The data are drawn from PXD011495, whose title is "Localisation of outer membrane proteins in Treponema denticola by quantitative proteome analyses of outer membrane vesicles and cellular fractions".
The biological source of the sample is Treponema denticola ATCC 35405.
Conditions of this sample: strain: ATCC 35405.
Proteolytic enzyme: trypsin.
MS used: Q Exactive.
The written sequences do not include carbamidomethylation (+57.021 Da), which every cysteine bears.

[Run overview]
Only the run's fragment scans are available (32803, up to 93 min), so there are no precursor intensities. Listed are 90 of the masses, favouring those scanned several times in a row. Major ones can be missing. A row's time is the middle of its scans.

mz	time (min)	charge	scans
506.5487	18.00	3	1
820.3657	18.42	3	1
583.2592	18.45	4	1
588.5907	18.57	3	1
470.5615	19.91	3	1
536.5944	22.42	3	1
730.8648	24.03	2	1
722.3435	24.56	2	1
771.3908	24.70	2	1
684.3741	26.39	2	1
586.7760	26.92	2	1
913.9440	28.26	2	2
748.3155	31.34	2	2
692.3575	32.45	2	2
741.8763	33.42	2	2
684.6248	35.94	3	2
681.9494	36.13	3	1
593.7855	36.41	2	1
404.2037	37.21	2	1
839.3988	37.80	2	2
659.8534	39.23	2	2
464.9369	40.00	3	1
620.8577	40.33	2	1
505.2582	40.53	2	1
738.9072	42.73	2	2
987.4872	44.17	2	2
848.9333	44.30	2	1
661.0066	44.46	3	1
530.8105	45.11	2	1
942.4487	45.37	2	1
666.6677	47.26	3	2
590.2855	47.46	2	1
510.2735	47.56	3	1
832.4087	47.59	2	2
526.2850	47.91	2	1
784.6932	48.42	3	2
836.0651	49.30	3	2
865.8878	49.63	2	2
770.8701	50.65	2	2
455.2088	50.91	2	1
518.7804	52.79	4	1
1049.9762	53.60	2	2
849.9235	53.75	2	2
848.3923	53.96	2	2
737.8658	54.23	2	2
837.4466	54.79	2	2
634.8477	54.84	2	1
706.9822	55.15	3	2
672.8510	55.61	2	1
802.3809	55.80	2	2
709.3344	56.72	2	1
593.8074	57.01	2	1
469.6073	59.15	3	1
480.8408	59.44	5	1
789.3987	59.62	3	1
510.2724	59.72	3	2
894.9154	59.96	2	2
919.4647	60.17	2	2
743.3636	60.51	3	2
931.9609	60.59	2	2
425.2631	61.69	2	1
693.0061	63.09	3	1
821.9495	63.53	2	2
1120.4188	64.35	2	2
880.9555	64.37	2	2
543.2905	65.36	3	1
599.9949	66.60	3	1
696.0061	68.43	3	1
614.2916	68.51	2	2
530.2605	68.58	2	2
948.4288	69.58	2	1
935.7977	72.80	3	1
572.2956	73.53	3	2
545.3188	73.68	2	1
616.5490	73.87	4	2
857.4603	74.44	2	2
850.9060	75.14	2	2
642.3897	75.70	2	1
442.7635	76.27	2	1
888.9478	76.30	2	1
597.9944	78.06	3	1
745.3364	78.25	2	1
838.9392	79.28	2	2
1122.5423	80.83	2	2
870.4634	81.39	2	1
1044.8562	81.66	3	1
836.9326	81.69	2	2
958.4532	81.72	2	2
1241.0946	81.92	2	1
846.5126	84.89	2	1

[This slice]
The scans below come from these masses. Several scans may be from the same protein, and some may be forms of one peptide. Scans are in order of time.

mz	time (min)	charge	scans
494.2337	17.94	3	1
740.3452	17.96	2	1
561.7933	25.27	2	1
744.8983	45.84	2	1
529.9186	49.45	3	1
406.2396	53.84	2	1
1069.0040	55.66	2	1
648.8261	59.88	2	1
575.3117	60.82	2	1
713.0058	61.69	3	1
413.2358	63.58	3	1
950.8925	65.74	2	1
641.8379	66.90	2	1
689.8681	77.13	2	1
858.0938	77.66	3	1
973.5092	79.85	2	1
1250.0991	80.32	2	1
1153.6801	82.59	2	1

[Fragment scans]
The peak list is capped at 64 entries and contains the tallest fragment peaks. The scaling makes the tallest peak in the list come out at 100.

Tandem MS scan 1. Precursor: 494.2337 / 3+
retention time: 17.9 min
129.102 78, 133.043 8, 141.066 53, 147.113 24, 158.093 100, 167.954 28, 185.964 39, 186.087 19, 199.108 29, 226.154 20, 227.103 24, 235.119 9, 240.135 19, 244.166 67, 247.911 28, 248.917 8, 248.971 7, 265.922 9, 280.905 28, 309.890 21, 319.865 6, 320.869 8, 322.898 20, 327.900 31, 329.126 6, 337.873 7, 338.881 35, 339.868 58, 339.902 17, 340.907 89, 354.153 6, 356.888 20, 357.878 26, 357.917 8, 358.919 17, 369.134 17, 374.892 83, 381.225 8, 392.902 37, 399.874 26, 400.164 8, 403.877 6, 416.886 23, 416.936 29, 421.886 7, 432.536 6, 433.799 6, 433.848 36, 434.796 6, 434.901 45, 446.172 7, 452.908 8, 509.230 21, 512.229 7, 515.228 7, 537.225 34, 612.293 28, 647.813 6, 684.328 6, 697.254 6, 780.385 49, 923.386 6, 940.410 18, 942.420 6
Fragment ions: y1 at 147.113 | y2 at 244.166 | y3 at 381.225 | y5 at 612.293 | y7 at 780.385 | y8 at 940.410 | b2 at 186.087 | y1-18 at 129.102 | y2-18 at 226.154 | y8-17 at 923.386 | a2 at 158.093 | internal CPA at 329.126 | internal CAH at 369.134 | internal PACA at 400.164 | internal PEKC at 515.228 | internal PACAH at 537.225 | Imm-C(cam) at 133.043
Match: NAPEKCPACAHPK via the M+1 peak (0.99)

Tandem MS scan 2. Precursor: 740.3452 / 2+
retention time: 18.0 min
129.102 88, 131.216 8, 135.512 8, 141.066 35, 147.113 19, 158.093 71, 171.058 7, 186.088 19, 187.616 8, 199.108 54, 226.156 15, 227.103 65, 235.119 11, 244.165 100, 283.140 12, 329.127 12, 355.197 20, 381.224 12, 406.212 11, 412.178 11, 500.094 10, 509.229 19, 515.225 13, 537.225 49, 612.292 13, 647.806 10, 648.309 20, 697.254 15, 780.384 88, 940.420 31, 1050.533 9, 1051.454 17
Fragment ions: y1 at 147.113 | y2 at 244.165 | y3 at 381.224 | y5 at 612.292 | y7 at 780.384 | y8 at 940.420 | y11(2+) at 647.806 | b2 at 186.088 | b3 at 283.140 | b4 at 412.178 | y1-18 at 129.102 | y2-18 at 226.156 | a2 at 158.093 | internal PE-28 at 199.108 | internal PE at 227.103 | internal HP at 235.119 | internal CPA at 329.127 | internal PEK at 355.197 | internal PEKC at 515.225 | internal PACAH at 537.225
Match: NAPEKCPACAHPK (0.99)

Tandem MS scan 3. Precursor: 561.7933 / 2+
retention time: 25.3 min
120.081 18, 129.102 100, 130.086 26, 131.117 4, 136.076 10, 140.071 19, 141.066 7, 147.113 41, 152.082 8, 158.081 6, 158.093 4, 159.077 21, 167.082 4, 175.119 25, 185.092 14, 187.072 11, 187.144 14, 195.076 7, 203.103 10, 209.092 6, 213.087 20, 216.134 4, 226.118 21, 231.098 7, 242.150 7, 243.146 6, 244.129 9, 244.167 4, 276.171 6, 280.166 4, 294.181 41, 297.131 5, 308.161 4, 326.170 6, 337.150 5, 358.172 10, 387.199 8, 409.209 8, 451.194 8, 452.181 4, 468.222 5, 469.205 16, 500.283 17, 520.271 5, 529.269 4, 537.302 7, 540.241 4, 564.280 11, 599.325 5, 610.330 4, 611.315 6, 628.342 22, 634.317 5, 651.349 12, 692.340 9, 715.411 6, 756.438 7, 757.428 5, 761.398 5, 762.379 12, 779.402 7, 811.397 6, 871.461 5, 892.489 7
Fragment ions: y1 at 147.113 | y2 at 294.181 | y3 at 409.209 | y4 at 537.302 | y5 at 651.349 | y6 at 779.402 | y7 at 892.489 | b2 at 231.098 | y1-18 at 129.102 | y1-17 at 130.086 | y2-18 at 276.171 | y5-17 at 634.317 | y6-18 at 761.398 | y6-17 at 762.379 | b2-18 at 213.087 | b3-18 at 326.170 | b7-18 at 811.397 | a2 at 203.103 | internal NKD at 358.172 | Imm-F at 120.081
Match: ETLQNKDFK (0.99)

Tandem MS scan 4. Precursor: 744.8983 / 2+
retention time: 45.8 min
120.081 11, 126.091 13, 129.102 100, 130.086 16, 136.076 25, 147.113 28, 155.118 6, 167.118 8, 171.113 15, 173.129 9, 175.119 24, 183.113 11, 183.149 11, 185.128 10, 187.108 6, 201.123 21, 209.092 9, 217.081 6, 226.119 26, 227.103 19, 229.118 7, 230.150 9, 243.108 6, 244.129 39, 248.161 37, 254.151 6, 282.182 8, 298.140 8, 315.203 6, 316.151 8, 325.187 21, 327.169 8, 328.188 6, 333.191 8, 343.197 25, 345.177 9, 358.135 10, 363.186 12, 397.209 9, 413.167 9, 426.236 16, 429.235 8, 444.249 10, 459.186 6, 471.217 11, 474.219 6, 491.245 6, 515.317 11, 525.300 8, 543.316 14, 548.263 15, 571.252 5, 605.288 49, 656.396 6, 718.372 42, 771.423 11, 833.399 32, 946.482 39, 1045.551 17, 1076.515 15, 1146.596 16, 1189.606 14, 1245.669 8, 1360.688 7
Fragment ions: y1 at 147.113 | y2 at 248.161 | y3 at 363.186 | y4 at 491.245 | y5 at 548.263 | y6 at 605.288 | y7 at 718.372 | y8 at 833.399 | y9 at 946.482 | y10 at 1045.551 | y11 at 1146.596 | y12 at 1245.669 | y13 at 1360.688 | b2 at 244.129 | b3 at 343.197 | b4 at 444.249 | b5 at 543.316 | b6 at 656.396 | b7 at 771.423 | y1-18 at 129.102 | y1-17 at 130.086 | y2-18 at 230.150 | y3-18 at 345.177 | y4-17 at 474.219 | b2-18 at 226.119 | b2-17 at 227.103 | b3-18 at 325.187 | b4-18 at 426.236 | b5-18 at 525.300 | a3 at 315.203 | a5 at 515.317 | internal IG at 171.113 | internal VT-28 at 173.129 | internal VT-18 at 183.113 | internal VT at 201.123 | internal DT at 217.081 | internal ID at 229.118 | internal GGQ at 243.108 | internal DVT-18 at 298.140 | internal DVT at 316.151 | internal VID at 328.188 | internal GGQD at 358.135 | internal TVID at 429.235
Match: KDVTVIDIGGQDTK (0.99)

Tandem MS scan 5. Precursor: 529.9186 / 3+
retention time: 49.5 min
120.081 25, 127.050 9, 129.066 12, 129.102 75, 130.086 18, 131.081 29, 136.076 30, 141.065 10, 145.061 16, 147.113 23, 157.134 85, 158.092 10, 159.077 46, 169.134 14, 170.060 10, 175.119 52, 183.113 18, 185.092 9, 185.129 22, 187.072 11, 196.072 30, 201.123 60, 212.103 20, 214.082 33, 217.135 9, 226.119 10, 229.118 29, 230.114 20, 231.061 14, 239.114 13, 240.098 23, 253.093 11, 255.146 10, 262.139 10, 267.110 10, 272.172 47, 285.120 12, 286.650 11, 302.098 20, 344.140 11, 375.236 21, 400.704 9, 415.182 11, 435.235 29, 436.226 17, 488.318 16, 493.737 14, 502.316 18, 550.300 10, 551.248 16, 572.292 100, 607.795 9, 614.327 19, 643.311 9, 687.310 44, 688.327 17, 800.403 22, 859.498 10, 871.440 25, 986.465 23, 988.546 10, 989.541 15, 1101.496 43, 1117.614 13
Fragment ions: y1 at 175.119 | y2 at 272.172 | y3 at 435.235 | y4 at 572.292 | y4(2+) at 286.650 | y5 at 687.310 | y6 at 800.403 | y6(2+) at 400.704 | y7 at 871.440 | y7(2+) at 436.226 | y8 at 986.465 | y8(2+) at 493.737 | y9 at 1101.496 | y9(2+) at 551.248 | y10(2+) at 607.795 | y11(2+) at 643.311 | b2 at 145.061 | y1-17 at 158.092 | y2-17 at 255.146 | b2-18 at 127.050 | b3-18 at 214.082 | b4-18 at 285.120 | internal SA-28 at 131.081 | internal SA-18 at 141.065 | internal AI-28 at 157.134 | internal SA at 159.077 | internal AI at 185.129 | internal DA at 187.072 | internal SAA-18 at 212.103 | internal SAA at 230.114 | internal DD at 231.061 | internal DH at 253.093 | internal DDA at 302.098 | internal AIDD at 415.182 | Imm-Y at 136.076
Match: GSSAAIDDAIDHYPR (0.99)
Probably co-isolated: IDIQQEENKITVR/3 at m/z 529.29, with b2 at 229.118 | y3 at 375.236 | y4 at 488.318 | y7 at 859.498 | y8 at 988.546

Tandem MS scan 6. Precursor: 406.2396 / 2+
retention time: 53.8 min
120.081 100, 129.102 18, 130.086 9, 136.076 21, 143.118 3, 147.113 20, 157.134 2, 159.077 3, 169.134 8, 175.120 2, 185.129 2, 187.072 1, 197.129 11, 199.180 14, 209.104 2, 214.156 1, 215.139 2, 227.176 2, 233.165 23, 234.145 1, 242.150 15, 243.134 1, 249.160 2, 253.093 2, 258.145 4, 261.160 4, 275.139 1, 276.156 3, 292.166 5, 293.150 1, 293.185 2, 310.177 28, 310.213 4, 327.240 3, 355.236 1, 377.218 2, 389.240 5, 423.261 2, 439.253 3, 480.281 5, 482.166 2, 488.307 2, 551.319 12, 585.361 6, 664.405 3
Fragment ions: y1 at 147.113 | y2 at 310.177 | y3 at 423.261 | y4 at 480.281 | y5 at 551.319 | y6 at 664.405 | b2 at 261.160 | y1-18 at 129.102 | y1-17 at 130.086 | y2-18 at 292.166 | y2-17 at 293.150 | a2 at 233.165 | internal LA-28 at 157.134 | internal LA at 185.129 | internal LAG at 242.150 | internal LAGI at 355.236 | Imm-F at 120.081 | Imm-Y at 136.076
Match: FLAGIYK (0.99)

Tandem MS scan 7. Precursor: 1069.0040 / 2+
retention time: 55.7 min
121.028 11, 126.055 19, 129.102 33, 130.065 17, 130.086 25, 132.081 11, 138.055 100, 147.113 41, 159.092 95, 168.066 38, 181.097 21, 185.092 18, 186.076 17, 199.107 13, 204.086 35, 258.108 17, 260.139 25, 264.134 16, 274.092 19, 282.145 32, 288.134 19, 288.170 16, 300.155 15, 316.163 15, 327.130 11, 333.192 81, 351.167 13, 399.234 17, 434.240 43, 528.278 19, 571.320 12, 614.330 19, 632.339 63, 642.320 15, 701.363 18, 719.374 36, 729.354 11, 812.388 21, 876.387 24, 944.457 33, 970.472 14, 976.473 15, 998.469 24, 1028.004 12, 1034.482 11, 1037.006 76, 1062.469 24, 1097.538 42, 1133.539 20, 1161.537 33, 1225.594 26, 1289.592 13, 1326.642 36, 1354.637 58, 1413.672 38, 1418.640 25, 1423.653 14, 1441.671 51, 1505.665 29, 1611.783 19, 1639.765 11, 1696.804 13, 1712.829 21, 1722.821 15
Fragment ions: y1 at 147.113 | y2 at 333.192 | y3 at 434.240 | y5 at 632.339 | y6 at 719.374 | y8 at 976.473 | b3 at 399.234 | b4 at 528.278 | b5 at 642.320 | b6 at 729.354 | b7 at 876.387 | b8 at 1062.469 | b9 at 1161.537 | b10 at 1289.592 | b11 at 1418.640 | b12 at 1505.665 | y1-18 at 129.102 | y1-17 at 130.086 | y2-17 at 316.163 | y5-18 at 614.330 | y6-18 at 701.363 | b7-64 at 812.388 | b8-64 at 998.469 | b9-64 at 1097.538 | b10-64 at 1225.594 | b11-64 at 1354.637 | b12-64 at 1441.671 | b14-64 at 1639.765 | a9 at 1133.539 | precursor-64(2+) at 1037.006 | internal PTT-18 at 282.145 | internal PTT at 300.155 | Imm-W at 159.092
Match: RLEENSM(ox)WVQESPTTWK (0.99)

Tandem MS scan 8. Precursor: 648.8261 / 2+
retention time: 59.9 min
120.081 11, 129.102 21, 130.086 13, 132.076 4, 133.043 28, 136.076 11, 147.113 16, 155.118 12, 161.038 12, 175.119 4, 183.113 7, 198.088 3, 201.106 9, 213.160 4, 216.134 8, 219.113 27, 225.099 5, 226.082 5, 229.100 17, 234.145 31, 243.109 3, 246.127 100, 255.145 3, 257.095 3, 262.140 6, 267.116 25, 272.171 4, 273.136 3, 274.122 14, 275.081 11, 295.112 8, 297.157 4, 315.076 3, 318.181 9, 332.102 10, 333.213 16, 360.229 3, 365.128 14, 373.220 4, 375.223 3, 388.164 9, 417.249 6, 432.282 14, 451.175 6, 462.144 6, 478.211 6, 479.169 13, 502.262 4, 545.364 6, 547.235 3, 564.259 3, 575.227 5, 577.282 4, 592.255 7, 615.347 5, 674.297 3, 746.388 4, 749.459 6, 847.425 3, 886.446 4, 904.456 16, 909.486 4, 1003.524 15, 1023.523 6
Fragment ions: y1 at 147.113 | y2 at 234.145 | y3 at 333.213 | y4 at 432.282 | y5 at 545.364 | y7 at 749.459 | y8 at 909.486 | y9 at 1023.523 | b2 at 274.122 | b3 at 388.164 | y1-18 at 129.102 | y1-17 at 130.086 | y2-18 at 216.134 | a1 at 133.043 | a2 at 246.127 | internal IV at 213.160 | internal NC at 275.081 | internal GFI at 318.181 | internal NCG at 332.102 | internal FIV at 360.229 | internal CGF at 365.128 | internal GFIV at 417.249 | internal CGFI at 478.211 | internal NCGF at 479.169 | Imm-F at 120.081
Match: CLNCGFIVVSK (0.99)

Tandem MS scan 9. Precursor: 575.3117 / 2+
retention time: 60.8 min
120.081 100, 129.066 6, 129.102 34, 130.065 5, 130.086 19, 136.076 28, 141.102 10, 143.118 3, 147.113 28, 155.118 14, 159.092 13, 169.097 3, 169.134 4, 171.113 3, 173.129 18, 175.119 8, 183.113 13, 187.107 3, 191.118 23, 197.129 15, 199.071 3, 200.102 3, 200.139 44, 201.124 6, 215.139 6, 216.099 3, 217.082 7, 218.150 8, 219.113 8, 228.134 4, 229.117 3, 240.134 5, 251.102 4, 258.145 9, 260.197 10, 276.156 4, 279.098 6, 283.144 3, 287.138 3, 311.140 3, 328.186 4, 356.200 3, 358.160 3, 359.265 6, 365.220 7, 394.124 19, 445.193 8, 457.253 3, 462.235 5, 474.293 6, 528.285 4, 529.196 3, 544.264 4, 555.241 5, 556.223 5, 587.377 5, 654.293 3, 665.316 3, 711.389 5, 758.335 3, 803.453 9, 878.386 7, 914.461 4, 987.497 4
Fragment ions: y1 at 147.113 | y2 at 260.197 | y3 at 359.265 | y4 at 474.293 | y5 at 587.377 | y7 at 803.453 | b2 at 219.113 | y1-18 at 129.102 | y1-17 at 130.086 | y8-18(2+) at 457.253 | a2 at 191.118 | internal LDV at 328.186 | internal ELD at 358.160 | internal SELD at 445.193 | Imm-F at 120.081
Match: FAQSELDVLK (0.99)

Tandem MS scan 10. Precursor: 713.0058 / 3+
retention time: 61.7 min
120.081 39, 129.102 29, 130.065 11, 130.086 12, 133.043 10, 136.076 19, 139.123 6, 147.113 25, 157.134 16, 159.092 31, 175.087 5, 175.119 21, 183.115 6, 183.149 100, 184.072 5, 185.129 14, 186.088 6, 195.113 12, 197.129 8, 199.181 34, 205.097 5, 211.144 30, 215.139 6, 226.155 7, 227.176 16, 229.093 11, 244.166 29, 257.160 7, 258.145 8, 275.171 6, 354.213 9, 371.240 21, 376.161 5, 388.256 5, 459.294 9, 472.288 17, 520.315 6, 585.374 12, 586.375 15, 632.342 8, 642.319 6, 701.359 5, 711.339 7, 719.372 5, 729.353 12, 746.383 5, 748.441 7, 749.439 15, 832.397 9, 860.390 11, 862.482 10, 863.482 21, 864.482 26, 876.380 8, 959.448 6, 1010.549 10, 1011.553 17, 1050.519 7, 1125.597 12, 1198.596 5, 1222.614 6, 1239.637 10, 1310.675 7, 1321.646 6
The same neutral mass as scan 7, in a different charge state, but 6 min later. Recurring here: scan 7's b5, b6, b7, y1, y5 and y6.
Fragment ions: y1 at 147.113 | y5 at 632.342 | y6 at 719.372 | b5 at 642.319 | b6 at 729.353 | b7 at 876.380 | y1-18 at 129.102 | y1-17 at 130.086 | y6-18 at 701.359 | y8-17 at 959.448 | b6-18 at 711.339 | a3 at 371.240 | Imm-W at 159.092
Match: RLEENSM(ox)WVQESPTTWK (0.90)

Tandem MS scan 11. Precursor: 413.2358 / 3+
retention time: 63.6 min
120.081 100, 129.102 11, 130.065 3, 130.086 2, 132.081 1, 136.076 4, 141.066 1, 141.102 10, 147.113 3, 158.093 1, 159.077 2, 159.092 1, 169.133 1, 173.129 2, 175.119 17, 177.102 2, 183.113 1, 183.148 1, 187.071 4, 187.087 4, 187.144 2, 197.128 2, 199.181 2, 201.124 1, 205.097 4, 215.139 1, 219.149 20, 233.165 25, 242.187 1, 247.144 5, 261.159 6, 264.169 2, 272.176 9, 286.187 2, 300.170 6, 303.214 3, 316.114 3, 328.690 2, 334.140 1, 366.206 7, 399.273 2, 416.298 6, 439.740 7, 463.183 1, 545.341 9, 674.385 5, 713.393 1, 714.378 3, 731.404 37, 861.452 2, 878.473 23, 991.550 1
Fragment ions: y1 at 175.119 | y2 at 303.214 | y3 at 416.298 | y4 at 545.341 | y5 at 674.385 | y6 at 731.404 | y6(2+) at 366.206 | y7 at 878.473 | y7(2+) at 439.740 | y8 at 991.550 | b2 at 247.144 | y1-17 at 158.093 | y2-17 at 286.187 | y3-17 at 399.273 | y4-18(2+) at 264.169 | y5-18(2+) at 328.690 | y6-18 at 713.393 | y6-17 at 714.378 | y7-17 at 861.452 | a2 at 219.149 | internal GE-28 at 159.077 | internal FG-28 at 177.102 | internal GE at 187.071 | internal FG at 205.097 | internal FL-28 at 233.165 | internal LK at 242.187 | internal FL at 261.159 | internal GEE at 316.114 | internal FGE at 334.140 | internal FGEE at 463.183 | Imm-F at 120.081
Match: VFLFGEELKR (0.99)

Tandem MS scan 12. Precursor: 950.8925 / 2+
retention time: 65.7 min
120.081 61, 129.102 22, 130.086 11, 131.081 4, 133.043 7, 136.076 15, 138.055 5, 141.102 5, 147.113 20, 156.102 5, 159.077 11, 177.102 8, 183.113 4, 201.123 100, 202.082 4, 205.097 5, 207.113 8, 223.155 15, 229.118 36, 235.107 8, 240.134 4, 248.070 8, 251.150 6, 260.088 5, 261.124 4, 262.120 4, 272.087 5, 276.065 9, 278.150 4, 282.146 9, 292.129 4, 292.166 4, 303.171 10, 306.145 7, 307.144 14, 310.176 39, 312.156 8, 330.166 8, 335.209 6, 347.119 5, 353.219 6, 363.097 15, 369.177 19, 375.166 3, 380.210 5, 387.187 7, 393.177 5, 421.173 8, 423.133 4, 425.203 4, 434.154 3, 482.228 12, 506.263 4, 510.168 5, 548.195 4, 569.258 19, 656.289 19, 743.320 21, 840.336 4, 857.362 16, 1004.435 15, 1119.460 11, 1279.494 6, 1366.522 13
Fragment ions: y1 at 147.113 | y2 at 310.176 | y3 at 425.203 | y4 at 482.228 | y5 at 569.258 | y6 at 656.289 | y7 at 743.320 | y8 at 857.362 | y9 at 1004.435 | y10 at 1119.460 | y11 at 1279.494 | y12 at 1366.522 | b2 at 229.118 | b3 at 330.166 | b4 at 387.187 | y1-18 at 129.102 | y1-17 at 130.086 | y2-18 at 292.166 | y8-17 at 840.336 | b3-18 at 312.156 | b4-18 at 369.177 | a2 at 201.123 | internal TG-28 at 131.081 | internal TG at 159.077 | internal GF-28 at 177.102 | internal NS at 202.082 | internal GF at 205.097 | internal FS-28 at 207.113 | internal FS at 235.107 | internal SC at 248.070 | internal SGD at 260.088 | internal FN at 262.120 | internal CD at 276.065 | internal GFS at 292.129 | internal TGF at 306.145 | internal SSGD at 347.119 | internal SCD at 363.097 | internal TGFS at 393.177 | internal CDF at 423.133 | internal FSCD at 510.168 | Imm-F at 120.081 | Imm-C(cam) at 133.043 | Imm-Y at 136.076
Match: DITGFSCDFNSSSGDYK via the M+1 peak (0.99)

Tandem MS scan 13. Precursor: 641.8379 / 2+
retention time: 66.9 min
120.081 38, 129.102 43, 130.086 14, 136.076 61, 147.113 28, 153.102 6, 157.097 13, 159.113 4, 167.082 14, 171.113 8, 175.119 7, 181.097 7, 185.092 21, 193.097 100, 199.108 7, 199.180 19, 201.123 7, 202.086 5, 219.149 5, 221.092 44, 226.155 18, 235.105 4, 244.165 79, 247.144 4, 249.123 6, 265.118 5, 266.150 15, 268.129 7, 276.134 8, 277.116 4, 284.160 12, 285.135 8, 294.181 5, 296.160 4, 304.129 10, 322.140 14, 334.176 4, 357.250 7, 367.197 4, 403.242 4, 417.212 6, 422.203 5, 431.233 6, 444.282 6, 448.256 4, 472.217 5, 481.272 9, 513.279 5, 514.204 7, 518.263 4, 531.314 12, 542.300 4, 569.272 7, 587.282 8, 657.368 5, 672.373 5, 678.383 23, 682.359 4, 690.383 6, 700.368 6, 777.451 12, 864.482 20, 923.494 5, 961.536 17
Fragment ions: y1 at 147.113 | y2 at 244.165 | y3 at 357.250 | y4 at 444.282 | y5 at 531.314 | y6 at 678.383 | y7 at 777.451 | y8 at 864.482 | y9 at 961.536 | y9(2+) at 481.272 | b2 at 221.092 | b3 at 322.140 | y1-18 at 129.102 | y1-17 at 130.086 | y2-18 at 226.155 | b3-18 at 304.129 | b6-18 at 587.282 | a2 at 193.097 | internal PS-28 at 157.097 | internal PS-18 at 167.082 | internal TP-28 at 171.113 | internal TP-18 at 181.097 | internal PS at 185.092 | internal TP at 199.108 | internal SL at 201.123 | internal VF-28 at 219.149 | internal FS at 235.105 | internal VF at 247.144 | internal YT at 265.118 | internal PSV-18 at 266.150 | internal PSV at 284.160 | internal SVF at 334.176 | internal PSVFS at 518.263 | Imm-F at 120.081 | Imm-Y at 136.076
Match: GYTPSVFSSLPK (0.99)

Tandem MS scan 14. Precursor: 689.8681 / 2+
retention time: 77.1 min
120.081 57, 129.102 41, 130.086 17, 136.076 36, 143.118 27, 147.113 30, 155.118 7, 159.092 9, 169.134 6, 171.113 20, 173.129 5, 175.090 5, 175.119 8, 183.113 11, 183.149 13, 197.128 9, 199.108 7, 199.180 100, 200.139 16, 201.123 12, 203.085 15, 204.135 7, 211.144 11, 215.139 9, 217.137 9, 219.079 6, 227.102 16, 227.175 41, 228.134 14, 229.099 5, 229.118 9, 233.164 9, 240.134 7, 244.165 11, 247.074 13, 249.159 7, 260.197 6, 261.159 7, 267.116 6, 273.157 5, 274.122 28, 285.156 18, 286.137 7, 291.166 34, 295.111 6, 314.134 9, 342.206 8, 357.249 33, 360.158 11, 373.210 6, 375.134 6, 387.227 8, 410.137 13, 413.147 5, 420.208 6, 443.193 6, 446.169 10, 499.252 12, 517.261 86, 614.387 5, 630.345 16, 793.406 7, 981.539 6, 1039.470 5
Fragment ions: y1 at 147.113 | y2 at 204.135 | y3 at 291.166 | y4 at 420.208 | y5 at 517.261 | y6 at 630.345 | y7 at 793.406 | y9 at 1039.470 | b2 at 227.175 | y1-18 at 129.102 | y1-17 at 130.086 | y3-18 at 273.157 | y5-18 at 499.252 | a2 at 199.180 | internal LP-28 at 183.149 | internal PE-28 at 199.108 | internal LD-28 at 201.123 | internal LP at 211.144 | internal DM-28 at 219.079 | internal PE at 227.102 | internal LD at 229.118 | internal DM at 247.074 | internal MY-28 at 267.116 | internal MY at 295.111 | internal PES at 314.134 | internal LDM at 360.158 | internal DMY at 410.137 | Imm-Y at 136.076
Match: LLLDMYLPESGK (0.99)

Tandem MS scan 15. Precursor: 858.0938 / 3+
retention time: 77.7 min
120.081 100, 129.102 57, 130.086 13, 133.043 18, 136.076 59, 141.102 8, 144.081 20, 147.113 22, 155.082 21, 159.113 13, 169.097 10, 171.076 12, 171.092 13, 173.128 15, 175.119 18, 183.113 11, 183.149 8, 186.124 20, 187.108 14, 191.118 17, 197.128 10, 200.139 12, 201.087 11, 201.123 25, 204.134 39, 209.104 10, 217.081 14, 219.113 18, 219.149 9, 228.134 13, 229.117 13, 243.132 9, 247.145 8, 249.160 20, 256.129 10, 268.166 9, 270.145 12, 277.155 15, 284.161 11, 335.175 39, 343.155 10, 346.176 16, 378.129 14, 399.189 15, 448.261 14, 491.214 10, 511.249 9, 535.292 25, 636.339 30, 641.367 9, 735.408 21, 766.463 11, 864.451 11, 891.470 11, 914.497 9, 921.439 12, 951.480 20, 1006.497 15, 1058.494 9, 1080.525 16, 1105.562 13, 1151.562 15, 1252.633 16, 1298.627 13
Fragment ions: y1 at 147.113 | y2 at 204.134 | y3 at 335.175 | y4 at 448.261 | y5 at 535.292 | y6 at 636.339 | y7 at 735.408 | y8 at 864.451 | y9 at 951.480 | y10 at 1080.525 | y11 at 1151.562 | y12 at 1298.627 | b2 at 186.124 | b6 at 641.367 | b9 at 914.497 | y1-18 at 129.102 | y1-17 at 130.086 | y2-17 at 187.108 | b2-17 at 169.097 | b5-17 at 511.249 | b5-17(2+) at 256.129 | internal LS-28 at 173.128 | internal LS-18 at 183.113 | internal FA-28 at 191.118 | internal LN-28 at 200.139 | internal AE at 201.087 | internal LS at 201.123 | internal ES at 217.081 | internal FA at 219.113 | internal VF-28 at 219.149 | internal LN at 228.134 | internal DL at 229.117 | internal VF at 247.145 | Imm-F at 120.081 | Imm-C(cam) at 133.043
Match: GKDLNLSSVCTVFAESEVTSLMGK (0.99)

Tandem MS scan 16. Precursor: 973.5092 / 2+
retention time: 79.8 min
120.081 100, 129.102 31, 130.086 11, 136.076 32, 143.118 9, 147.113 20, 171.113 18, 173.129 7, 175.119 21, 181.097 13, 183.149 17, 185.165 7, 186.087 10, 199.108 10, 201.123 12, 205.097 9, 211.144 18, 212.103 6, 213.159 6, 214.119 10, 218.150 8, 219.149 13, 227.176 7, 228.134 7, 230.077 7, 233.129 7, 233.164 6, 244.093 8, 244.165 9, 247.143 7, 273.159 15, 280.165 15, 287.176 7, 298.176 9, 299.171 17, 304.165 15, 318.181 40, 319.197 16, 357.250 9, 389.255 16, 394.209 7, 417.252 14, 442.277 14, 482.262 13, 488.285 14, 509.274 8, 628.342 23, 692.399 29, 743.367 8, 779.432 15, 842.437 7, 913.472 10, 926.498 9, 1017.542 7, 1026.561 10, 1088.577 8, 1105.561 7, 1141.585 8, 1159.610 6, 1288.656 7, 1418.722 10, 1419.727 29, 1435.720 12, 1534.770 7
Fragment ions: y1 at 147.113 | y2 at 218.150 | y3 at 319.197 | y4 at 482.262 | y6 at 692.399 | y7 at 779.432 | y8 at 926.498 | b2 at 171.113 | b3 at 318.181 | b4 at 417.252 | y1-18 at 129.102 | y1-17 at 130.086 | y2-17 at 201.123 | a2 at 143.118 | a4 at 389.255 | internal SPL-18 at 280.165 | internal SPL at 298.176 | internal GFV at 304.165 | Imm-F at 120.081 | Imm-Y at 136.076
Match: IGFVINDNFFSPLYTAK (0.99)
Probably co-isolated: VNPTVFFDIAVDGEPLGR/2 at m/z 973.50, with y1 at 175.119 | b2 at 214.119 | y4 at 442.277 | y6 at 628.342 | y7 at 743.367 | y8 at 842.437 | y9 at 913.472 | y10 at 1026.561 | y11 at 1141.585 | y12 at 1288.656 | y13 at 1435.720

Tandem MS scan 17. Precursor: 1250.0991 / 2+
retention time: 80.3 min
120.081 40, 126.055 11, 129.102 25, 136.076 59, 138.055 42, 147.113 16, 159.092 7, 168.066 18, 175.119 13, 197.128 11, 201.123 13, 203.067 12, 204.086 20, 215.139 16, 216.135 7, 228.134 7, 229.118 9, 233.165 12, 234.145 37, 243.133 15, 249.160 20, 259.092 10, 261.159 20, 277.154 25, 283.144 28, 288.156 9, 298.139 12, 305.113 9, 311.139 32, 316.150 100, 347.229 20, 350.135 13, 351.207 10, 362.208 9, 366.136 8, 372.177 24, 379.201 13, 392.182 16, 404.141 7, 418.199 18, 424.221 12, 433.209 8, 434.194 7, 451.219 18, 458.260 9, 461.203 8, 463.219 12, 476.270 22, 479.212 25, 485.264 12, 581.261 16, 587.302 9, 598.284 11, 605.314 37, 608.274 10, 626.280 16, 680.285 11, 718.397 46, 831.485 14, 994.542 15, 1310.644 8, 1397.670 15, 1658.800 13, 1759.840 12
Fragment ions: y1 at 147.113 | y2 at 234.145 | y3 at 347.229 | y4 at 476.270 | y5 at 605.314 | y6 at 718.397 | y7 at 831.485 | y8 at 994.542 | y11 at 1310.644 | y12 at 1397.670 | y15 at 1658.800 | y16 at 1759.840 | b2 at 203.067 | b3 at 316.150 | b4 at 479.212 | b5 at 626.280 | y1-18 at 129.102 | y2-18 at 216.135 | y4-18 at 458.260 | y5-18 at 587.302 | b3-18 at 298.139 | b4-18 at 461.203 | b5-18 at 608.274 | a3 at 288.156 | a4 at 451.219 | a5 at 598.284 | internal LT-18 at 197.128 | internal IS at 201.123 | internal LT at 215.139 | internal DL at 229.118 | internal FL-28 at 233.165 | internal IE at 243.133 | internal LY-28 at 249.160 | internal EE at 259.092 | internal FL at 261.159 | internal LY at 277.154 | internal YF-28 at 283.144 | internal YF at 311.139 | internal FLT at 362.208 | internal IEE at 372.177 | internal DLY at 392.182 | internal SSND at 404.141 | internal LYF at 424.221 | internal IIEE at 485.264 | Imm-F at 120.081 | Imm-Y at 136.076
Match: SDLYFLTGGFSSNDYIIEEISK via the M+1 peak (0.99)

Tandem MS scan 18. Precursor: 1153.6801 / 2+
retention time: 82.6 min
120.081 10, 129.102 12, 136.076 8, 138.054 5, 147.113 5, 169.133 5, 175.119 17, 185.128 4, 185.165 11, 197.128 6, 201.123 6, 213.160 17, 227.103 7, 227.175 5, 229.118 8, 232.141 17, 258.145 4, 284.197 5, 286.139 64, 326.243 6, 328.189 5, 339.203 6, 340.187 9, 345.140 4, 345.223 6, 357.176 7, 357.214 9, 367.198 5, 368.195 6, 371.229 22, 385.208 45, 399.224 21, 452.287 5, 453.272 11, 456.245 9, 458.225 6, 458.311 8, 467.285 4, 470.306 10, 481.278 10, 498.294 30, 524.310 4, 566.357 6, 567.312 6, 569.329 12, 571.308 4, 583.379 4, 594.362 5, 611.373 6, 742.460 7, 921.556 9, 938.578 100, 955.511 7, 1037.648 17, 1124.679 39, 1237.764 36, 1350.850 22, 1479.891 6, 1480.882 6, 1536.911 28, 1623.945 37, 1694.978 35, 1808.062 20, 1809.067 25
Fragment ions: y1 at 175.119 | y2 at 232.141 | y3 at 345.223 | y4 at 458.311 | y7 at 742.460 | y9 at 938.578 | y10 at 1037.648 | y11 at 1124.679 | y12 at 1237.764 | y13 at 1350.850 | y14 at 1479.891 | y15 at 1536.911 | y16 at 1623.945 | y17 at 1694.978 | y18 at 1808.062 | b3 at 286.139 | b4 at 399.224 | b5 at 498.294 | b6 at 611.373 | b10 at 955.511 | y9-17 at 921.556 | a3 at 258.145 | a4 at 371.229 | a6 at 583.379 | internal VP-28 at 169.133 | internal IA at 185.128 | internal LV-28 at 185.165 | internal VP at 197.128 | internal LS at 201.123 | internal LV at 213.160 | internal IL at 227.175 | internal DL at 229.118 | internal VIA at 284.197 | internal LVI at 326.243 | internal DLV at 328.189 | internal ASGE at 345.140 | internal PVGN at 368.195 | internal GDLV at 385.208 | internal PVGNI at 481.278 | internal PVGNIL at 594.362 | y18 iso1 at 1809.067
Match: IGDLVIASGEILSVPVGNILLGR via the M+1 peak (0.99)

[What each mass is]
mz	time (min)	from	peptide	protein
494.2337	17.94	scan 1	NAPEKCPACAHPK via the M+1 peak	Rubrerythrin (Q73QK9)
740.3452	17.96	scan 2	NAPEKCPACAHPK	Rubrerythrin (Q73QK9)
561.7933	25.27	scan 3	ETLQNKDFK	hgdC
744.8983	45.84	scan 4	KDVTVIDIGGQDTK	hgdC
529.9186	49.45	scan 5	GSSAAIDDAIDHYPR	fliI
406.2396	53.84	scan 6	FLAGIYK	ABC transporter, ATP-binding protein (Q73JC6)
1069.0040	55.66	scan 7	RLEENSM(ox)WVQESPTTWK	Rubrerythrin (Q73QK9)
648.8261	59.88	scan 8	CLNCGFIVVSK	Rubrerythrin (Q73QK9)
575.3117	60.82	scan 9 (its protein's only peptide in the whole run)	FAQSELDVLK	pth (rests on one peptide)
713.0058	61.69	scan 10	RLEENSM(ox)WVQESPTTWK	Rubrerythrin (Q73QK9)
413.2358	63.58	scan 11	VFLFGEELKR	ABC transporter, ATP-binding protein (Q73JC6)
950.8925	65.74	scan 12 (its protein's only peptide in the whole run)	DITGFSCDFNSSSGDYK via the M+1 peak	DUF4097 domain-containing protein (Q73NW5) (rests on one peptide)
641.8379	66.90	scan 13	GYTPSVFSSLPK	fliI
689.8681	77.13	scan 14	LLLDMYLPESGK	ABC transporter, ATP-binding protein (Q73JC6)
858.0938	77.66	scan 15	GKDLNLSSVCTVFAESEVTSLMGK	hgdC
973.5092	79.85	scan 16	IGFVINDNFFSPLYTAK	ABC transporter, ATP-binding protein (Q73JC6)
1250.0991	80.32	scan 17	SDLYFLTGGFSSNDYIIEEISK via the M+1 peak	hgdC
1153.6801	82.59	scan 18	IGDLVIASGEILSVPVGNILLGR via the M+1 peak	fliI

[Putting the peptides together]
- Scans 1, 2, 7, 8 and 10: 3 peptides of Rubrerythrin (TDE_0434, Q73QK9). These scans cover residues 141-181 of its 191 residues.
- Scans 3, 4, 15 and 17: 4 peptides of (R)-hydroxyglutaryl-CoA dehydratase activator (hgdC, Q73QQ6). These scans cover residues 50-58, 92-105, 152-175 and 204-225 of its 249 residues.
- Scans 5, 13 and 18: 3 peptides of Flagellum-specific ATP synthase (fliI, Q73ND7). These scans cover residues 81-103, 280-291 and 395-409 of its 474 residues.
- Scans 6, 11, 14 and 16: 4 peptides of ABC transporter, ATP-binding protein (TDE_2649, Q73JC6). These scans cover residues 54-75, 84-100 and 105-111 of its 289 residues.